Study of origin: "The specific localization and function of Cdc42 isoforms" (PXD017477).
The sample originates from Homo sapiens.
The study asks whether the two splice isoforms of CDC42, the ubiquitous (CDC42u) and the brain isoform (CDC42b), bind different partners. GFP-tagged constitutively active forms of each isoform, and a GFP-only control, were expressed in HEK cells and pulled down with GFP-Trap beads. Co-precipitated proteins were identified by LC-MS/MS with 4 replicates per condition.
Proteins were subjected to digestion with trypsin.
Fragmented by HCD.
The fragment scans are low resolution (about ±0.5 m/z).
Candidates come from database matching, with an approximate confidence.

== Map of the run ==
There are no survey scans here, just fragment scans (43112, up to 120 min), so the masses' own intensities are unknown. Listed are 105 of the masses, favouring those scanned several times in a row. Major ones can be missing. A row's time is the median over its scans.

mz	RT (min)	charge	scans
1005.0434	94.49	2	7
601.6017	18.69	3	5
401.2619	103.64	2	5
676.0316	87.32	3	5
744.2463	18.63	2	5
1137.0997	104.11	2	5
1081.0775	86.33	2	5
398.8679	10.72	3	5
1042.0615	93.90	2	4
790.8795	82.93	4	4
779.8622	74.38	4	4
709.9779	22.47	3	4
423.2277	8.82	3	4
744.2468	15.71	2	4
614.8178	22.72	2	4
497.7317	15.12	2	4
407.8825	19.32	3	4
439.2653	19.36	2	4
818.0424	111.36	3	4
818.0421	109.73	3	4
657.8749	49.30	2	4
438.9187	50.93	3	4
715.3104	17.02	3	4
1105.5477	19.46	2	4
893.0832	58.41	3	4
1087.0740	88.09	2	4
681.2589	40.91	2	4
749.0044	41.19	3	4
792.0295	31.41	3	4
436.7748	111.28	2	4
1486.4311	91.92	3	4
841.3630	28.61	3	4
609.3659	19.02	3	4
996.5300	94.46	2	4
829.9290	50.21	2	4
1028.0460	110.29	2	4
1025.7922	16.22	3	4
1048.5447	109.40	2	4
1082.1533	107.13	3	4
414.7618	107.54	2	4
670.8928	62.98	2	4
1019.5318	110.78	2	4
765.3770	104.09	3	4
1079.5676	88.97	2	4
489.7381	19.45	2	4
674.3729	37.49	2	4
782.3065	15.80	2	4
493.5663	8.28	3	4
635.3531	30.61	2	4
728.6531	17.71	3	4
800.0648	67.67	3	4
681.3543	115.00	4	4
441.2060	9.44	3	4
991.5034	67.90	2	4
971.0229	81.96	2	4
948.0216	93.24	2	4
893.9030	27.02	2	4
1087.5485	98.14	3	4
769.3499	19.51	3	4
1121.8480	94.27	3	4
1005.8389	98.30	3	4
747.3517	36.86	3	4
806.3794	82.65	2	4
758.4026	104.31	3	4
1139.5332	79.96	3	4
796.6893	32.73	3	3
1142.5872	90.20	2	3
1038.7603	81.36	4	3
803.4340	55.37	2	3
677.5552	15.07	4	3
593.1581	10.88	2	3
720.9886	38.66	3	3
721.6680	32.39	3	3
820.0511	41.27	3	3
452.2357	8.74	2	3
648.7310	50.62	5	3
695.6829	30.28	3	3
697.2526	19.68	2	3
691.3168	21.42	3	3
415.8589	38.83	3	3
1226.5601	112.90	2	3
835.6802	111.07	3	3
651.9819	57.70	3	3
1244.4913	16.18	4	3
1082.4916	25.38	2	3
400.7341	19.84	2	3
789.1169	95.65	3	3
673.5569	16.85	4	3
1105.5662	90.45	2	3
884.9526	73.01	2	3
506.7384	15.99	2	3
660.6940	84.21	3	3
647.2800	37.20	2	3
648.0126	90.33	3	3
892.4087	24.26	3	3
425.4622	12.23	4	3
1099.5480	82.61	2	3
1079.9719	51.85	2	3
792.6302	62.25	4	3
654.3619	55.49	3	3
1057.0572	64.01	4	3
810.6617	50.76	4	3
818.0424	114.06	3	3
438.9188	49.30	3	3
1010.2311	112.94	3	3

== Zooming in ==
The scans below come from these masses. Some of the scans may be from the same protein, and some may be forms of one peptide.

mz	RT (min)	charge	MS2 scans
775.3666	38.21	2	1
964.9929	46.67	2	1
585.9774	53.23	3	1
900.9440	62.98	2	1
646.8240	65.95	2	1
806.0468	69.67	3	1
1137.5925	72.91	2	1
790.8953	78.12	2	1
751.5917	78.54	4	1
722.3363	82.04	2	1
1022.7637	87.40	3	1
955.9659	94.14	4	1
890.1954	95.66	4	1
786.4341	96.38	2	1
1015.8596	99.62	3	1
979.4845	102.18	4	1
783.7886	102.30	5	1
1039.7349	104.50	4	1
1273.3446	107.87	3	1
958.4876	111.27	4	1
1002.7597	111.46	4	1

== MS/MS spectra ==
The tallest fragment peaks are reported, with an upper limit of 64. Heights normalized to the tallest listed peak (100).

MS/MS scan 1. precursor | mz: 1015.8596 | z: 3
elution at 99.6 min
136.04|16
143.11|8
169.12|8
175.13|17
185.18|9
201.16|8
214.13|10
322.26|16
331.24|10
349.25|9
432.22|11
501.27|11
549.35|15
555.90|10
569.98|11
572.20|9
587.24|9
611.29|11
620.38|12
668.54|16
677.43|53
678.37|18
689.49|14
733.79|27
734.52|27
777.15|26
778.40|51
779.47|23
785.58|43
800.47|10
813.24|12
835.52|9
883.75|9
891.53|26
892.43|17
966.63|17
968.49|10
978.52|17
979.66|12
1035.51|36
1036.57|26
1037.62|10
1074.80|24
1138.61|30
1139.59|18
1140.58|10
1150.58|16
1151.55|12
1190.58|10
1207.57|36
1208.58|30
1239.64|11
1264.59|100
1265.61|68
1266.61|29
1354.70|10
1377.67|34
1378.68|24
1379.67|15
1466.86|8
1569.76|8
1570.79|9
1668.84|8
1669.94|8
Shortlist:
* AAAYNLVQHGITNLCVIGGDGSLTGANIFR, probability 90%
From: ATP-dependent 6-phosphofructokinase, liver type (PFKL, P17858)
Matched peaks: imm Y at 136.04; b2 at 143.11; y1 at 175.13; b3 at 214.13; y2 at 322.26; y4 at 549.35; b11++ at 569.98; b6-NH3 at 587.24; y5 at 620.38; y6 at 677.43; y6 M+1 at 678.37; y14++ at 689.49; b14++ at 733.79; y7 at 778.40; y7 M+1 at 779.47; b15++ at 785.58; y8 at 891.53; y8 M+1 at 892.43; b9 at 968.49; y9 at 978.52; y9 M+1 at 979.66; y10 at 1035.51; y10 M+1 at 1036.57; b11 at 1138.61; b11 M+1 at 1139.59; y11 at 1150.58; y11 M+1 at 1151.55; y12-NH3 at 1190.58; y12 at 1207.57; y12 M+1 at 1208.58; b12 at 1239.64; y13 at 1264.59; y13 M+1 at 1265.61; y14 at 1377.67; y14 M+1 at 1378.68; b14 at 1466.86; b15 at 1569.76; b15 M+1 at 1570.79; b16 at 1668.84; b16 M+1 at 1669.94

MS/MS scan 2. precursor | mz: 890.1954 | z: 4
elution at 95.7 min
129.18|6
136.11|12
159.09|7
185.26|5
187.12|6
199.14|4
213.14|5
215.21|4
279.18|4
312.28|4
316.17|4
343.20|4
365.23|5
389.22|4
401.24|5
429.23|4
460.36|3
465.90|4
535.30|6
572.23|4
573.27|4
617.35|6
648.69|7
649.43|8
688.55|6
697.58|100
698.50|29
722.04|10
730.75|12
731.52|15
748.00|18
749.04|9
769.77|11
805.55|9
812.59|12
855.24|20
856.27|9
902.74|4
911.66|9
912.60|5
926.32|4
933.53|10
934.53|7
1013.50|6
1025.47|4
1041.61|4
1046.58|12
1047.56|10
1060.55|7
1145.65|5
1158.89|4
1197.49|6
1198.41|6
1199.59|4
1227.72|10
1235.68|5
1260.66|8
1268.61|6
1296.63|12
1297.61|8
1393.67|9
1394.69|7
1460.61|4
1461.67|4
Shortlist:
* QFLRDVDWGEVDYLIVDTPPGTSDEHLSVVR, probability 99%
From: Cytosolic Fe-S cluster assembly factor NUBP1 (NUBP1, P53384)
Matched peaks: imm Y at 136.11; imm W at 159.09; y3++ at 187.12; b3 at 389.22; y4 at 460.36; y13++ at 697.58; b12-H2O++ at 722.04; b12++ at 730.75; y14++ at 748.00; y15++ at 805.55; b13++ at 812.59; y16++ at 855.24; y17++ at 911.66; y9 at 1041.61; b8 at 1060.55; y12 at 1296.63; y12 M+1 at 1297.61; y13 at 1393.67; y13 M+1 at 1394.69; b12 at 1460.61; b12 M+1 at 1461.67

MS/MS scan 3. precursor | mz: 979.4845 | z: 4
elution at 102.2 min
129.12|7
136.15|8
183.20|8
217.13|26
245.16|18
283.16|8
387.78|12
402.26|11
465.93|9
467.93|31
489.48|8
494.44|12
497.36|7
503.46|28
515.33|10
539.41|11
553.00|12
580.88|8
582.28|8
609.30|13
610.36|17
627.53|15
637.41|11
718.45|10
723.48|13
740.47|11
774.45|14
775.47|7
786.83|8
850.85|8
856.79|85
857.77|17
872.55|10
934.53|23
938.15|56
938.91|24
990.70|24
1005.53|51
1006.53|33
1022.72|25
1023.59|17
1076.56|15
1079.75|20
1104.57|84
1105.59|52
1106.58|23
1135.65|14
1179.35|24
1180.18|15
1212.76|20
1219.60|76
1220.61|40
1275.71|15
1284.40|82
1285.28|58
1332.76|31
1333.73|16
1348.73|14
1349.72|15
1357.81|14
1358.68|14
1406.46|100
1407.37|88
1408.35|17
Shortlist:
* VREFSVTDAVPFPISLIWNHDSEDTEGVHEVFSR, probability 99%
From: Heat shock protein 105 kDa (HSPH1, Q92598)
Matched peaks: y2-NH3 at 245.16; y6++ at 387.78; y8++ at 465.93; b8++ at 467.93; b9++ at 503.46; b4-NH3 at 515.33; b10++ at 553.00; y10++ at 580.88; y5 at 637.41; b6 at 718.45; b13++ at 723.48; y6 at 774.45; y6 M+1 at 775.47; y20+++ at 786.83; y22+++ at 856.79; y15++ at 872.55; b8 at 934.53; y24+++ at 938.15; b9 at 1005.53; b9 M+1 at 1006.53; y17++ at 1022.72; a10 at 1076.56; b10 at 1104.57; b10 M+1 at 1105.59; y19++ at 1135.65; y20++ at 1179.35; b21++ at 1212.76; y11 at 1275.71; y22++ at 1284.40; b12 at 1348.73; y23++ at 1357.81; y24++ at 1406.46

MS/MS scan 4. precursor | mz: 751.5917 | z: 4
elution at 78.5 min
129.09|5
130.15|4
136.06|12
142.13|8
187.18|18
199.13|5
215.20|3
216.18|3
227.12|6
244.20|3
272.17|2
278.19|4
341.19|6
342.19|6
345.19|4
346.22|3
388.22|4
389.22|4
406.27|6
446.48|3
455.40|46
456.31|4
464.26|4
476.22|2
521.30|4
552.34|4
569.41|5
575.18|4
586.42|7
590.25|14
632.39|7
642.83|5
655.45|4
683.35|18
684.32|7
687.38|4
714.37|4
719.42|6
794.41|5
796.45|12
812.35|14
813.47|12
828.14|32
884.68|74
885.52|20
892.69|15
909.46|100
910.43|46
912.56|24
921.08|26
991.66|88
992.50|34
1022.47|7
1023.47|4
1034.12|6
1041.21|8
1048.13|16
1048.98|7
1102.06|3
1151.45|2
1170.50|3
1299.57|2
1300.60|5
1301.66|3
Shortlist: no confident match

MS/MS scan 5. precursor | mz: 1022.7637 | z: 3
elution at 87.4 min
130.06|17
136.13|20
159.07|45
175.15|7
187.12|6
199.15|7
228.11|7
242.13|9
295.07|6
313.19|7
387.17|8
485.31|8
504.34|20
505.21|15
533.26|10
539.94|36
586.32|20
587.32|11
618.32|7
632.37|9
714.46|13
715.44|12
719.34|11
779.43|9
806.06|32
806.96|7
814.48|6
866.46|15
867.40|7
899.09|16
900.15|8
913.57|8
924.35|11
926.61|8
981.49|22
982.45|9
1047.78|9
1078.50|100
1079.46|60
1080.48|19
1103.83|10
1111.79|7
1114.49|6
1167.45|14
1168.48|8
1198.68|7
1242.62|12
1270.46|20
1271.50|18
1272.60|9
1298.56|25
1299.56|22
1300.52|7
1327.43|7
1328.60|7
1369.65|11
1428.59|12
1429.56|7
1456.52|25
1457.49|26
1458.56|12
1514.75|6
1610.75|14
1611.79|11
Shortlist:
* TRDGSDYEGWCWPGSAGYPDFTNPTMR, probability 90%
From: Neutral alpha-glucosidase AB (GANAB, Q14697)
Matched peaks: b2++ at 130.06; imm Y at 136.13; imm W at 159.07; y1 at 175.15; b3++ at 187.12; y4 at 504.34; y9++ at 539.94; y5 at 618.32; b6 at 632.37; y6 at 719.34; y15++ or b14++ at 806.06; y7 at 866.46; y7 M+1 at 867.40; y16++ at 899.09; b17++ at 913.57; b8 at 924.35; y8 at 981.49; y8 M+1 at 982.45; y9 at 1078.50; y9 M+1 at 1079.46; b10 at 1167.45; b10 M+1 at 1168.48; b11 at 1270.46; b11 M+1 at 1271.50; y11 at 1298.56; y11 M+1 at 1299.56; y12 at 1369.65; a12 at 1428.59; b12 at 1456.52; b12 M+1 at 1457.49; y15 at 1610.75; y15 M+1 at 1611.79

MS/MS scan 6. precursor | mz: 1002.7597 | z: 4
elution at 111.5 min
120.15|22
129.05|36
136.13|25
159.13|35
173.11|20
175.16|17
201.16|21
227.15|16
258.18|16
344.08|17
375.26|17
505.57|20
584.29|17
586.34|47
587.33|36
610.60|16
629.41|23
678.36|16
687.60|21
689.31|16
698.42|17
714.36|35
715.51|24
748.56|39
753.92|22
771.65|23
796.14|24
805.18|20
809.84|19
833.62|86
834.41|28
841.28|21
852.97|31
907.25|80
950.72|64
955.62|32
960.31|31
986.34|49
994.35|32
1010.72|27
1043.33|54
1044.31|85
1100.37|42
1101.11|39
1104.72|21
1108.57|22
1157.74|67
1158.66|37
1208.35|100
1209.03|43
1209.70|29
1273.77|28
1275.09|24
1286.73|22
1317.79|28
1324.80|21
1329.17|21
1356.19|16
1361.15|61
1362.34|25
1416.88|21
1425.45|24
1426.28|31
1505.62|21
Shortlist:
* KVGLWGFQQIESSMTDLDASFGLTSSPIPGLEGRPER isolated at M+2, probability 99%
From: Zinc finger C3HC-type protein 1 (ZC3HC1, Q86WB0)
Matched peaks: imm F at 120.15; imm W at 159.13; y1 at 175.16; y3++ at 201.16; b5 at 584.29; b12++ at 687.60; y14++ at 748.56; y15++ at 805.18; y16++ at 833.62; y18++ or y27+++ at 950.72; y19++ at 986.34; y9 at 1010.72; y20++ at 1043.33; y21++ at 1100.37; y22++ or b10 at 1157.74; y23++ at 1208.35; y24++ at 1273.77; b11 at 1286.73; y26++ at 1361.15; y27++ at 1425.45

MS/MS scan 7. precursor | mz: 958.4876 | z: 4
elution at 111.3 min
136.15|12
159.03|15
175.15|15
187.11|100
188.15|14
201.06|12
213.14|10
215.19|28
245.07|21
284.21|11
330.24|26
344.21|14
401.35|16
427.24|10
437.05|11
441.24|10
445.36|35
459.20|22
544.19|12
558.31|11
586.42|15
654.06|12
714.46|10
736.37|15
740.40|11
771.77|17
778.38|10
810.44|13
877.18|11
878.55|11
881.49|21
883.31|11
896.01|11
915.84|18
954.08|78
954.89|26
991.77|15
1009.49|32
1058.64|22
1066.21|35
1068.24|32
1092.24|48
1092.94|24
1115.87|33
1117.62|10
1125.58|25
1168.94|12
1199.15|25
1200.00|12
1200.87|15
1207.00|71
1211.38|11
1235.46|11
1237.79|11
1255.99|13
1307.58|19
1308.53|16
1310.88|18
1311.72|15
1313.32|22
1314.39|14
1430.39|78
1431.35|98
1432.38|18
Shortlist:
* TLDEVTVTIPHDIYVFGTQENSVGDREWLDLLR, probability 99%
From: Phosphatidylinositol 3,4,5-trisphosphate 5-phosphatase 2 (INPPL1, O15357)
Matched peaks: imm Y at 136.15; imm W at 159.03; y1 at 175.15; a2 at 187.11; b2 at 215.19; b3 at 330.24; y3 at 401.35; b4-H2O at 441.24; b4 at 459.20; b5 at 558.31; b7-H2O at 740.40; y25+++ at 991.77; y18++ at 1068.24; y28+++ at 1092.24; y19++ at 1117.62; y20++ at 1199.15; y21++ at 1255.99; y22++ at 1313.32; y24++ at 1430.39

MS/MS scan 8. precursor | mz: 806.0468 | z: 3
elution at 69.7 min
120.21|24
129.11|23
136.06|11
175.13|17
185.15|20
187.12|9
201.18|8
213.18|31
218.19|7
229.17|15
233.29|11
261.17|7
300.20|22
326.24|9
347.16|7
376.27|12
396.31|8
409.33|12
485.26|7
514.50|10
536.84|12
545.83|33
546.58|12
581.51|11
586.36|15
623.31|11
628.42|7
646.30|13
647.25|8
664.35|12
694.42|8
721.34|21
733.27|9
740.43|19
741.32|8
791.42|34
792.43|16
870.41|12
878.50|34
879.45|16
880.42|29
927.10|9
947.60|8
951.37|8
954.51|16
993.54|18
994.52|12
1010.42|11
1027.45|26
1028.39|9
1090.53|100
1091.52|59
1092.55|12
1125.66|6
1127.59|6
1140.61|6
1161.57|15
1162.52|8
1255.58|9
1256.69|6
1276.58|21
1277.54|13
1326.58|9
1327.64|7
Shortlist:
* NCDKGQSFFIDAPDSPATLAYR, probability 90%
From: Cytosolic Fe-S cluster assembly factor NUBP1 (NUBP1, P53384)
Matched peaks: imm F at 120.21; imm Y at 136.06; y1 at 175.13; b2-NH3 at 201.18; b2 at 218.19; y7++ at 396.31; y3 at 409.33; b9++ at 514.50; y10++ at 545.83; y11++ at 581.51; y5 at 623.31; b11++ at 628.42; b6 at 646.30; y6 at 694.42; b7 at 733.27; y7 at 791.42; y7 M+1 at 792.43; y8 at 878.50; y8 M+1 at 879.45; b8 at 880.42; y9 at 993.54; y9 M+1 at 994.52; b9-NH3 at 1010.42; b9 at 1027.45; b9 M+1 at 1028.39; y10 at 1090.53; y10 M+1 at 1091.52; b10 at 1140.61; y11 at 1161.57; y11 M+1 at 1162.52; b11 at 1255.58; b11 M+1 at 1256.69; y12 at 1276.58; y12 M+1 at 1277.54; b12 at 1326.58; b12 M+1 at 1327.64

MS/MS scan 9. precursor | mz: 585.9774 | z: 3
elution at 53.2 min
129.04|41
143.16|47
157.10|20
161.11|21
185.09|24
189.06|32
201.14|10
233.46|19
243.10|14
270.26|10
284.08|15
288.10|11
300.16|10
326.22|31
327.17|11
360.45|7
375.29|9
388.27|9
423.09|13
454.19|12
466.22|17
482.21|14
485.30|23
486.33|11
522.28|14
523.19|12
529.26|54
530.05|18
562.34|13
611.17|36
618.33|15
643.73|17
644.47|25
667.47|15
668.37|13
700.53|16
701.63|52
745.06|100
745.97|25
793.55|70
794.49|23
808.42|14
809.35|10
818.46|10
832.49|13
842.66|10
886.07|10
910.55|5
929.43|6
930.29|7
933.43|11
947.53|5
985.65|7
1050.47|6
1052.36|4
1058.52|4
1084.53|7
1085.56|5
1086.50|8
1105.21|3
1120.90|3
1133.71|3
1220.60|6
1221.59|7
Shortlist:
* GLPSDYGRPLSFPPPR, probability 99%
From: Phosphatidylinositol 3,4,5-trisphosphate 5-phosphatase 2 (INPPL1, O15357)
Matched peaks: a2 at 143.16; y1-H2O at 157.10; y3++ at 185.09; y10+++ at 375.29; y4 at 466.22; b10++ or y14+++ at 529.26; y10++ at 562.34; y11++ at 643.73; y6 at 700.53; y12++ at 701.63; y13++ at 745.06; y14++ at 793.55; y8 at 910.55

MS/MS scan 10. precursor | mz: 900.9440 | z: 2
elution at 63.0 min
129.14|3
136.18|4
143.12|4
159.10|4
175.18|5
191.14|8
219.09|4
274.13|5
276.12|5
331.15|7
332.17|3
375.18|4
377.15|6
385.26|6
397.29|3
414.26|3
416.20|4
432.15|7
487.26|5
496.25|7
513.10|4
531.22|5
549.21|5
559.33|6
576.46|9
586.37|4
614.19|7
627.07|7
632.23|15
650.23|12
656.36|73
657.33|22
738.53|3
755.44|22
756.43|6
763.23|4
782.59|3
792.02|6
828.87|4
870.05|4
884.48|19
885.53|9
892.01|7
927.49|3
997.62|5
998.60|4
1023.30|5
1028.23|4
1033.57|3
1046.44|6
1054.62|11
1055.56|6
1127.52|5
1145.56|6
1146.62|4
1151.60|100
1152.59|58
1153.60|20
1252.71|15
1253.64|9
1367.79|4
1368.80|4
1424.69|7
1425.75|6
Shortlist:
* SMGTGDTPGLEVPSSPLR, probability 99%
From: Zinc finger C3HC-type protein 1 (ZC3HC1, Q86WB0)
Matched peaks: y1 at 175.18; a2 at 191.14; b2 at 219.09; b3 at 276.12; b4 at 377.15; y3 at 385.26; b5-H2O at 416.20; b6-H2O at 531.22; b6 at 549.21; y5 at 559.33; y11++ at 576.46; b7-H2O at 632.23; b7 at 650.23; y6 at 656.36; y6 M+1 at 657.33; y7 at 755.44; y7 M+1 at 756.43; y16++ at 792.02; y8 at 884.48; y8 M+1 at 885.53; p-H2O++ at 892.01; y9 at 997.62; y9 M+1 at 998.60; b11 at 1046.44; y10 at 1054.62; y10 M+1 at 1055.56; b12-H2O at 1127.52; b12 at 1145.56; b12 M+1 at 1146.62; y11 at 1151.60; y11 M+1 at 1152.59; y12 at 1252.71; y12 M+1 at 1253.64; y13 at 1367.79; y13 M+1 at 1368.80; y14 at 1424.69; y14 M+1 at 1425.75

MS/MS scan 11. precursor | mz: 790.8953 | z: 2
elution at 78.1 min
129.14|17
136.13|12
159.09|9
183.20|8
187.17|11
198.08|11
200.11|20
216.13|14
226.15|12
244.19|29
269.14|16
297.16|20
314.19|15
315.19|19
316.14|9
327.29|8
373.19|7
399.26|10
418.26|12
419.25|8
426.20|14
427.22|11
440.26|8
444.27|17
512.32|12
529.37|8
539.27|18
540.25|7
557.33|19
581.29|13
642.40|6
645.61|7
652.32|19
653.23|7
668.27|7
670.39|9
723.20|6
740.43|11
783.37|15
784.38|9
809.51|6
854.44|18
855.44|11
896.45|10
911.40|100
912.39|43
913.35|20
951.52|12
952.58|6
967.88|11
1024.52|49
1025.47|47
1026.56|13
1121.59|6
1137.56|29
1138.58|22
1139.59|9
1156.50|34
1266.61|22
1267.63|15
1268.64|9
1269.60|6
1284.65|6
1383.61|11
Shortlist:
* AGSVELLGAMAYCAPK, probability 90%
From: Stalled ribosome sensor GCN1 (GCN1, Q92616)
Matched peaks: b2 or y1-H2O at 129.14; imm Y at 136.13; b3-H2O at 198.08; b3 at 216.13; y2-H2O at 226.15; y2 at 244.19; b4-H2O at 297.16; y3 or b4 at 315.19; y4 at 418.26; b5-H2O at 426.20; b5 at 444.27; a6 at 529.37; b6-H2O at 539.27; b6 at 557.33; y5 at 581.29; a7 at 642.40; y6 at 652.32; y6 M+1 at 653.23; b7 at 670.39; y7 at 783.37; y7 M+1 at 784.38; y8 at 854.44; y8 M+1 at 855.44; y9 at 911.40; y9 M+1 at 912.39; y10 at 1024.52; y11 at 1137.56; y11 M+1 at 1138.58; y12 or b13 at 1266.61

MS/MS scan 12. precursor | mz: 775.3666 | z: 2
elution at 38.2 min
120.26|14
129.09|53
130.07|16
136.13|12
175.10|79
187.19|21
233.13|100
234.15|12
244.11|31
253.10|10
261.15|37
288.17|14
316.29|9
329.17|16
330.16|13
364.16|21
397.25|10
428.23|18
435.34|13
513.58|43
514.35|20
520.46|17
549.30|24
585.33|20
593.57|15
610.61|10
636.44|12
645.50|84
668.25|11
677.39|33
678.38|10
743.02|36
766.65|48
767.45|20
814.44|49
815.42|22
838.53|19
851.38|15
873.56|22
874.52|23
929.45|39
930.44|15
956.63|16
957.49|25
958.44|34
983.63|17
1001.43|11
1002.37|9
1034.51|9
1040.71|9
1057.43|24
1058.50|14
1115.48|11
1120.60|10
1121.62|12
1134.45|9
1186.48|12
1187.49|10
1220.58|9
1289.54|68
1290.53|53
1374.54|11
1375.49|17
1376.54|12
Shortlist:
* FICEQDHQNFLR, probability 90%
From: Heat shock protein 105 kDa (HSPH1, Q92598)
Matched peaks: y1 at 175.10; a2 at 233.13; b2 at 261.15; y2 at 288.17; b3 at 364.16; y3 at 435.34; y4 at 549.30; y10-H2O++ at 636.44; y10++ at 645.50; y5 at 677.39; y5 M+1 at 678.38; p-H2O++ at 766.65; y6 at 814.44; y6 M+1 at 815.42; y7 at 929.45; y7 M+1 at 930.44; b8 at 1001.43; b8 M+1 at 1002.37; y8 at 1057.43; y8 M+1 at 1058.50; b9 at 1115.48; y9 at 1186.48; y9 M+1 at 1187.49; y10 at 1289.54; y10 M+1 at 1290.53; b11 at 1375.49; b11 M+1 at 1376.54

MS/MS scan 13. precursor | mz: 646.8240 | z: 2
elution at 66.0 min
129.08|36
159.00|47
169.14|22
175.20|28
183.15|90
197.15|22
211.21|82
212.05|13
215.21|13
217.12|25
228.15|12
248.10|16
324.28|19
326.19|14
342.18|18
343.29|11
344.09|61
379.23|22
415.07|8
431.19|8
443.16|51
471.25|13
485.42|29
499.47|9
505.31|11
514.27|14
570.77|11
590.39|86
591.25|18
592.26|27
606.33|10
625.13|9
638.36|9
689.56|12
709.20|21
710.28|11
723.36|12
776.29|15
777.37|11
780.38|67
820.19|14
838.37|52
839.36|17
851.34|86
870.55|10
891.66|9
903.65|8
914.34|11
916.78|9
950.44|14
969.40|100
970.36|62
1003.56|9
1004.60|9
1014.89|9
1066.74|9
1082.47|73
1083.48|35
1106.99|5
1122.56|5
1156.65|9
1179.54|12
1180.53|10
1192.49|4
Shortlist:
* LPLMECVQMTK, probability 90%
From: ATP-dependent 6-phosphofructokinase, liver type (PFKL, P17858)
Matched peaks: y1-H2O at 129.08; a2 at 183.15; b2 at 211.21; y2 at 248.10; b3 at 324.28; y3 at 379.23; y8++ at 485.42; y10++ at 590.39; y5 at 606.33; y6 at 709.20; y6 M+1 at 710.28; y7 at 838.37; y7 M+1 at 839.36; b8 at 914.34; y8 at 969.40; y8 M+1 at 970.36; y9 at 1082.47; y9 M+1 at 1083.48; y10 at 1179.54; y10 M+1 at 1180.53

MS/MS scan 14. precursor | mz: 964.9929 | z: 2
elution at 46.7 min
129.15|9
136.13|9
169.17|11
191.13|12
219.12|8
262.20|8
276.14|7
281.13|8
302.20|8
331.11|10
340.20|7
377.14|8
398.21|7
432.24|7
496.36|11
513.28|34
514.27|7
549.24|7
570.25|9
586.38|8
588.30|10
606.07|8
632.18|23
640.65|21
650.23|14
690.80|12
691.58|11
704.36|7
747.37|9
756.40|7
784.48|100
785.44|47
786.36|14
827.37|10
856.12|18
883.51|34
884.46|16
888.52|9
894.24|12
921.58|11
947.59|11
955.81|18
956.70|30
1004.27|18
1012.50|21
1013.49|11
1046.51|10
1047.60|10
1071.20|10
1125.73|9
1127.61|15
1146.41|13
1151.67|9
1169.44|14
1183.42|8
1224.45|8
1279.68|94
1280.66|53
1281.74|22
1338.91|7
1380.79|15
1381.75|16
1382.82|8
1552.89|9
Relative to scan 10, the neutral mass is about 128.10 Da heavier. The peaks in common include that scan's b2, b3, b4, b6, b7 and b11. Shifted by that mass: that scan's y3 to 513.28 (y4 here), y6 to 784.48 (y7 here), y7 to 883.51 (y8 here), y8 to 1012.50 (y9 here), y9 to 1125.73 (y10 here).
Shortlist:
* SMGTGDTPGLEVPSSPLRK, probability 99%
From: Zinc finger C3HC-type protein 1 (ZC3HC1, Q86WB0)
Matched peaks: y1-H2O at 129.15; a2 at 191.13; b2 at 219.12; b3 at 276.14; b4 at 377.14; y3-H2O at 398.21; y4-NH3 at 496.36; y4 at 513.28; y4 M+1 at 514.27; b6 at 549.24; b7-H2O at 632.18; y12++ at 640.65; b7 at 650.23; y13++ at 690.80; b8 at 747.37; y7 at 784.48; y7 M+1 at 785.44; y16++ at 827.37; y17++ at 856.12; y8 at 883.51; y8 M+1 at 884.46; y18++ at 921.58; p-H2O++ at 955.81; y9 at 1012.50; y9 M+1 at 1013.49; b11 at 1046.51; y10 at 1125.73; b13-H2O at 1224.45; y12 at 1279.68; y12 M+1 at 1280.66; y13 at 1380.79; y13 M+1 at 1381.75; y15 at 1552.89

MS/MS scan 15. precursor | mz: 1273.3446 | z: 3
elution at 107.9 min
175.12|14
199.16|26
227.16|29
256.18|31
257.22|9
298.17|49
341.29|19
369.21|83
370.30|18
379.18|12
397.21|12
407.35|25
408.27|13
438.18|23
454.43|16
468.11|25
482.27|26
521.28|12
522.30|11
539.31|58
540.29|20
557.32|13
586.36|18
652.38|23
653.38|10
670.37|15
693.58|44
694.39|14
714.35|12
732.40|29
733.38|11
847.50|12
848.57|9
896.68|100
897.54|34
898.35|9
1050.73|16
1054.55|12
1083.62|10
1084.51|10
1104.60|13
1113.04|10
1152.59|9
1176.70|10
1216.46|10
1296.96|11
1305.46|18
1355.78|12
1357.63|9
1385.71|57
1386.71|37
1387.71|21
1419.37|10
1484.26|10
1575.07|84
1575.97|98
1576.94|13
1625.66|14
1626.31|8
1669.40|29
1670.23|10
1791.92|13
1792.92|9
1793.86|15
Shortlist:
* LIAALSTPSQQVQESVASCLPPLVPAIKEDAGGMIQR, probability 90%
From: Stalled ribosome sensor GCN1 (GCN1, Q92616)
Matched peaks: y1 at 175.12; a2 at 199.16; b2 at 227.16; b3 at 298.17; b4 at 369.21; b4 M+1 at 370.30; b5 at 482.27; y5-H2O at 586.36; b7-H2O at 652.38; b7-H2O M+1 at 653.38; b7 at 670.37; y13++ at 693.58; y7-H2O at 714.35; y7 at 732.40; y7 M+1 at 733.38; y8 at 847.50; y17++ at 896.68; y21++ at 1083.62; y10 at 1104.60; y32+++ at 1113.04; y23++ at 1176.70; y25++ at 1305.46; b27++ at 1357.63; y13 at 1385.71; y13 M+1 at 1386.71; y30++ at 1575.07; y31++ at 1625.66; y17 at 1791.92; b18-NH3 at 1793.86

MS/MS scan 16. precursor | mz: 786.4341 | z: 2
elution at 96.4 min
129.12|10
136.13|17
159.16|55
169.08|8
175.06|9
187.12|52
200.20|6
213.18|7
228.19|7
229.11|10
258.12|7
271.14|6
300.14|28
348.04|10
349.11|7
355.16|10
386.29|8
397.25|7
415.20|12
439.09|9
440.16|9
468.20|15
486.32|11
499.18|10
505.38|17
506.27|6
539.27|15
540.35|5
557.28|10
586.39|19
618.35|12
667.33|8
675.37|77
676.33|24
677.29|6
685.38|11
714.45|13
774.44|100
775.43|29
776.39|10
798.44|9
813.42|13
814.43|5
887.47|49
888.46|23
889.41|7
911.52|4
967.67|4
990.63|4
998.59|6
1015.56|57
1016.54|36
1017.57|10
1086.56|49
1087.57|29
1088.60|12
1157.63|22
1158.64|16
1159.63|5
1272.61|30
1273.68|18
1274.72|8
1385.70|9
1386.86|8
Shortlist:
* SVLDAAQIVGLNCLR, probability 90%
From: Heat shock protein 105 kDa (HSPH1, Q92598)
Matched peaks: a2 at 159.16; b2-H2O at 169.08; y1 at 175.06; b2 at 187.12; y2-NH3 at 271.14; b3 at 300.14; b4-H2O at 397.25; b4 at 415.20; b5-H2O at 468.20; b5 at 486.32; y4 at 505.38; y4 M+1 at 506.27; b6-H2O at 539.27; b6-H2O M+1 at 540.35; b6 at 557.28; y5 at 618.35; b7-H2O at 667.33; y6 at 675.37; y6 M+1 at 676.33; b7 at 685.38; y7 at 774.44; y7 M+1 at 775.43; b8 at 798.44; y8 at 887.47; y8 M+1 at 888.46; y9-NH3 at 998.59; y9 at 1015.56; y9 M+1 at 1016.54; y10 at 1086.56; y10 M+1 at 1087.57; y11 at 1157.63; y11 M+1 at 1158.64; y12 at 1272.61; y12 M+1 at 1273.68; y13 at 1385.70; y13 M+1 at 1386.86

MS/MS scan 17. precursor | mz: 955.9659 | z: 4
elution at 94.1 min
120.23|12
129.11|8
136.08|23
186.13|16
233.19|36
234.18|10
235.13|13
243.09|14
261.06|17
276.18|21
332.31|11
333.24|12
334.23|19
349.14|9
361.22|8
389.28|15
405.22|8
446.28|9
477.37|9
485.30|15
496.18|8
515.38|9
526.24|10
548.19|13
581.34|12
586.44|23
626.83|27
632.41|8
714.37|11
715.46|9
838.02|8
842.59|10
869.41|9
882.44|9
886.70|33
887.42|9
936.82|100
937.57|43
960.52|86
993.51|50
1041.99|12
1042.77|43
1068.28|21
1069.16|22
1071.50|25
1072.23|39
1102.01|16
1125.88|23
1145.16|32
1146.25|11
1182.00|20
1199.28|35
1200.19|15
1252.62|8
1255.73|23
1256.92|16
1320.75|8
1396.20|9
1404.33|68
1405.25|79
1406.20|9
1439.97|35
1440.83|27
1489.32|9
Shortlist:
* IFQGYSFVAPSILFDHN[Deamidated]NAVMTDGLEAPGAGDRPGR, probability 35%
* IFQGYSFVAPSILFDHNN[Deamidated]AVMTDGLEAPGAGDRPGR, probability 30%
* another sequence or form, probability 35%
From: Ribosomal protein S6 kinase alpha-4 (RPS6KA4, O75676), if the peptide is right
Matched peaks for the first candidate: imm F at 120.23; imm Y at 136.08; a2 at 233.19; b2-H2O or y4++ at 243.09; b2 at 261.06; a3 at 361.22; b3 at 389.28; b4 at 446.28; y10++ at 477.37; y4 at 485.30; a5 at 581.34; y13++ at 626.83; y24+++ at 838.02; y9 at 882.44; y27+++ at 936.82; y28+++ at 960.52; y29+++ at 993.51; y30+++ at 1042.77; y22++ or y32+++ at 1125.88; y33+++ at 1145.16; y23++ at 1199.28; y13 at 1252.62; y27++ at 1404.33; y28++ at 1439.97

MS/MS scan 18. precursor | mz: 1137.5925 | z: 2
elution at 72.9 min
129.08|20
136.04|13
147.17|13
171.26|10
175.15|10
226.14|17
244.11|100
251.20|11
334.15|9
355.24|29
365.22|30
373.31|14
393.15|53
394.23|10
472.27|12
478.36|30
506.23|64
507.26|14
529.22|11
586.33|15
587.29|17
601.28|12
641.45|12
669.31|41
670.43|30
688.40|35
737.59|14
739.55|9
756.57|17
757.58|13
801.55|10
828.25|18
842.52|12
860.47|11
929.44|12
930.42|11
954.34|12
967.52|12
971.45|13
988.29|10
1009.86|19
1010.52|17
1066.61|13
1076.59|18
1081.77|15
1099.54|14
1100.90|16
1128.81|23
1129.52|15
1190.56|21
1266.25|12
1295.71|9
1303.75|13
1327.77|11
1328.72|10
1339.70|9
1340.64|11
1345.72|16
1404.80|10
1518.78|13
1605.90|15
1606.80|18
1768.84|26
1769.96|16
Shortlist:
* AALHLYSNTLNFQISEVEPK, probability 99%
From: N-alpha-acetyltransferase 10 (NAA10, P41227)
Matched peaks: y1-H2O at 129.08; imm Y at 136.04; y1 at 147.17; y2-H2O at 226.14; y2 at 244.11; y3-H2O at 355.24; a4 at 365.22; y3 at 373.31; b4 at 393.15; b4 M+1 at 394.23; y4 at 472.27; a5 at 478.36; b5 at 506.23; b5 M+1 at 507.26; y5 at 601.28; b6 at 669.31; y6 at 688.40; y7 at 801.55; y8 at 929.44; b9-NH3 at 954.34; b9 at 971.45; y18++ or b10-H2O at 1066.61; y9 at 1076.59; p-H2O++ at 1128.81; y10 at 1190.56; y11 at 1303.75; b12 at 1345.72; y12 at 1404.80; y13 at 1518.78; y14 at 1605.90; y14 M+1 at 1606.80; y15 at 1768.84; y15 M+1 at 1769.96

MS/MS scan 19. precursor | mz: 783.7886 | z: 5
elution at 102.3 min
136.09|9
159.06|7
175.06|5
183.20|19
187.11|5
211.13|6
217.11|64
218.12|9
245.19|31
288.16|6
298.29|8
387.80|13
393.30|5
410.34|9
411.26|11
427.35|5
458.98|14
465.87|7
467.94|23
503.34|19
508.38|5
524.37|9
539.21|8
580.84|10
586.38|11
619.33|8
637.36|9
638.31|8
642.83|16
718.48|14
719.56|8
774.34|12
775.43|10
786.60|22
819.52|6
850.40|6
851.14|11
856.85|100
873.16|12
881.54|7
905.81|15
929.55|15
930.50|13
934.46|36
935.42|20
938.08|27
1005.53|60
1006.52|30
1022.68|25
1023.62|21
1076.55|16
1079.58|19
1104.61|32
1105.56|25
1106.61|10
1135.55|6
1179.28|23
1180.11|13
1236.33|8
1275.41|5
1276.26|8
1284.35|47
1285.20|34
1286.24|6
The same neutral mass as scan 3, in a different charge state and at about the same time. The peaks in common include scan 3's y10++, y17++, y19++, y20++, y20+++, y22++, y22+++ and y24+++.
Shortlist:
* VREFSVTDAVPFPISLIWNHDSEDTEGVHEVFSR, probability 99%
From: Heat shock protein 105 kDa (HSPH1, Q92598)
Matched peaks: imm W at 159.06; y1 at 175.06; y2-NH3 at 245.19; y6++ at 387.80; b7++ at 410.34; y8++ at 465.87; b8++ at 467.94; b9++ at 503.34; y4 at 508.38; y10++ at 580.84; y5 at 637.36; b6 at 718.48; b6 M+1 at 719.56; y6 at 774.34; y20+++ at 786.60; b7 at 819.52; y22+++ at 856.85; y23+++ at 905.81; y16++ at 929.55; b8 at 934.46; b8 M+1 at 935.42; y24+++ at 938.08; b9 at 1005.53; b9 M+1 at 1006.52; y17++ at 1022.68; a10 at 1076.55; b10 at 1104.61; b10 M+1 at 1105.56; y19++ at 1135.55; y20++ at 1179.28; y22++ at 1284.35

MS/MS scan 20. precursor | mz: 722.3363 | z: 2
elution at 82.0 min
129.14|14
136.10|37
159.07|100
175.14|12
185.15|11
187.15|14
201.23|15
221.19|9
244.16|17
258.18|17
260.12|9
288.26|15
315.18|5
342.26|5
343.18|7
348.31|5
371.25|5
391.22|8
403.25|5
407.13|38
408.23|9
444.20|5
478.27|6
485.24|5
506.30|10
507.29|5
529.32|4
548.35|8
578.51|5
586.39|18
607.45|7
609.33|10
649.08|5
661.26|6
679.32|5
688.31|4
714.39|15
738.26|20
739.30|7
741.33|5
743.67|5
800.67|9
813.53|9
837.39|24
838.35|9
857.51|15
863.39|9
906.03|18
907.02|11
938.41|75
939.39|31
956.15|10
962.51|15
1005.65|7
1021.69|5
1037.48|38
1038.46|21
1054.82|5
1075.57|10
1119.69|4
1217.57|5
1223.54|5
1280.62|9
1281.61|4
Shortlist:
* YGWVTVECDMLK, probability 90%
From: Zinc finger C3HC-type protein 1 (ZC3HC1, Q86WB0)
Matched peaks: y1-H2O at 129.14; imm W at 159.07; b2 at 221.19; y2 at 260.12; y3 at 391.22; b3 at 407.13; b3 M+1 at 408.23; a4 at 478.27; y4 or b4 at 506.30; b5 at 607.45; y5 at 609.33; b6-H2O at 688.31; y6 at 738.26; y6 M+1 at 739.30; y7 at 837.39; y7 M+1 at 838.35; y8 at 938.41; y8 M+1 at 939.39; y9 at 1037.48; y9 M+1 at 1038.46; y10 at 1223.54; y11 at 1280.62; y11 M+1 at 1281.61

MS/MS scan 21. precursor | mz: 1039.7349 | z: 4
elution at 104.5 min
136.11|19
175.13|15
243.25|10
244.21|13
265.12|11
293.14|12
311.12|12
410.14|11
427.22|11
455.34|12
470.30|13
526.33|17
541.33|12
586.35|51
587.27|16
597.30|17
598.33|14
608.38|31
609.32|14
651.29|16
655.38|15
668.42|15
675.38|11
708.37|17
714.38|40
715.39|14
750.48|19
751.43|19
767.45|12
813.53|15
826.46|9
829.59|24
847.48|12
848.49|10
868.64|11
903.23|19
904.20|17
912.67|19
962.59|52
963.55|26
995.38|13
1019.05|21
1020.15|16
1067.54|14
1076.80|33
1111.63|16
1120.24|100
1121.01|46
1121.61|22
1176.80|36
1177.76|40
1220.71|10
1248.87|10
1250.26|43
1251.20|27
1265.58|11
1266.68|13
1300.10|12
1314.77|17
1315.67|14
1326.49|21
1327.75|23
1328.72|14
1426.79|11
Shortlist:
* YEEGLVHNGWDDLEFLSDITEEDLEEAGVQDPAHKR, probability 90%
From: Phosphatidylinositol 3,4,5-trisphosphate 5-phosphatase 2 (INPPL1, O15357)
Matched peaks: imm Y at 136.11; y1 at 175.13; a2 at 265.12; b2 at 293.14; y5 at 608.38; y5 M+1 at 609.32; b12++ at 708.37; b14++ at 829.59; y15++ at 847.48; y17++ at 962.59; y18++ at 1019.05; y19++ at 1076.80; y20++ at 1120.24; y21++ at 1176.80; y22++ at 1250.26; y23++ at 1314.77

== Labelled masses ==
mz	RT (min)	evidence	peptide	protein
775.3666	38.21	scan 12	FICEQDHQNFLR	HSPH1
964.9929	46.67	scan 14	SMGTGDTPGLEVPSSPLRK	ZC3HC1
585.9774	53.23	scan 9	GLPSDYGRPLSFPPPR	INPPL1
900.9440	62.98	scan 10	SMGTGDTPGLEVPSSPLR	ZC3HC1
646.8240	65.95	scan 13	LPLMECVQMTK	PFKL
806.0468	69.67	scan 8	NCDKGQSFFIDAPDSPATLAYR	NUBP1
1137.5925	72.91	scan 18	AALHLYSNTLNFQISEVEPK	NAA10
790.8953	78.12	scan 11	AGSVELLGAMAYCAPK	GCN1
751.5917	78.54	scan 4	unassigned	-
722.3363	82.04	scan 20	YGWVTVECDMLK	ZC3HC1
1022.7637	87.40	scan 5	TRDGSDYEGWCWPGSAGYPDFTNPTMR	GANAB
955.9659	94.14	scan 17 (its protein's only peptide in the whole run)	IFQGYSFVAPSILFDHN[Deamidated]NAVMTDGLEAPGAGDRPGR (only a guess)	RPS6KA4, if the peptide is right (rests on one peptide)
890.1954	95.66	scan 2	QFLRDVDWGEVDYLIVDTPPGTSDEHLSVVR	NUBP1
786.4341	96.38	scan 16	SVLDAAQIVGLNCLR	HSPH1
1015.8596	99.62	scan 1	AAAYNLVQHGITNLCVIGGDGSLTGANIFR	PFKL
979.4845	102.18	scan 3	VREFSVTDAVPFPISLIWNHDSEDTEGVHEVFSR	HSPH1
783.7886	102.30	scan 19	VREFSVTDAVPFPISLIWNHDSEDTEGVHEVFSR	HSPH1
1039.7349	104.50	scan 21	YEEGLVHNGWDDLEFLSDITEEDLEEAGVQDPAHKR	INPPL1
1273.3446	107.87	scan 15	LIAALSTPSQQVQESVASCLPPLVPAIKEDAGGMIQR	GCN1
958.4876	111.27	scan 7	TLDEVTVTIPHDIYVFGTQENSVGDREWLDLLR	INPPL1
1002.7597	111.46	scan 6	KVGLWGFQQIESSMTDLDASFGLTSSPIPGLEGRPER isolated at M+2	ZC3HC1

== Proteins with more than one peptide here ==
- Scans 1 and 13: 2 peptides of ATP-dependent 6-phosphofructokinase, liver type (PFKL, P17858). These scans cover residues 100-129 and 346-356 of its 780 residues.
- Scans 2 and 8: 2 peptides of Cytosolic Fe-S cluster assembly factor NUBP1 (NUBP1, P53384). These scans cover residues 155-185 and 276-297 of its 320 residues.
- Scans 3, 12, 16 and 19: 3 peptides of Heat shock protein 105 kDa (HSPH1, Q92598). These scans cover residues 155-169, 389-422 and 656-667 of its 858 residues.
- Scans 6, 10, 14 and 20: 4 peptides of Zinc finger C3HC-type protein 1 (ZC3HC1, Q86WB0). These scans cover residues 105-116, 278-314 and 381-399 of its 502 residues.
- Scans 7, 9 and 21: 3 peptides of Phosphatidylinositol 3,4,5-trisphosphate 5-phosphatase 2 (INPPL1, O15357). These scans cover residues 454-486, 1157-1172 and 1213-1248 of its 1258 residues.
- Scans 11 and 15: 2 peptides of Stalled ribosome sensor GCN1 (GCN1, Q92616). These scans cover residues 1344-1380 and 1515-1530 of its 2671 residues.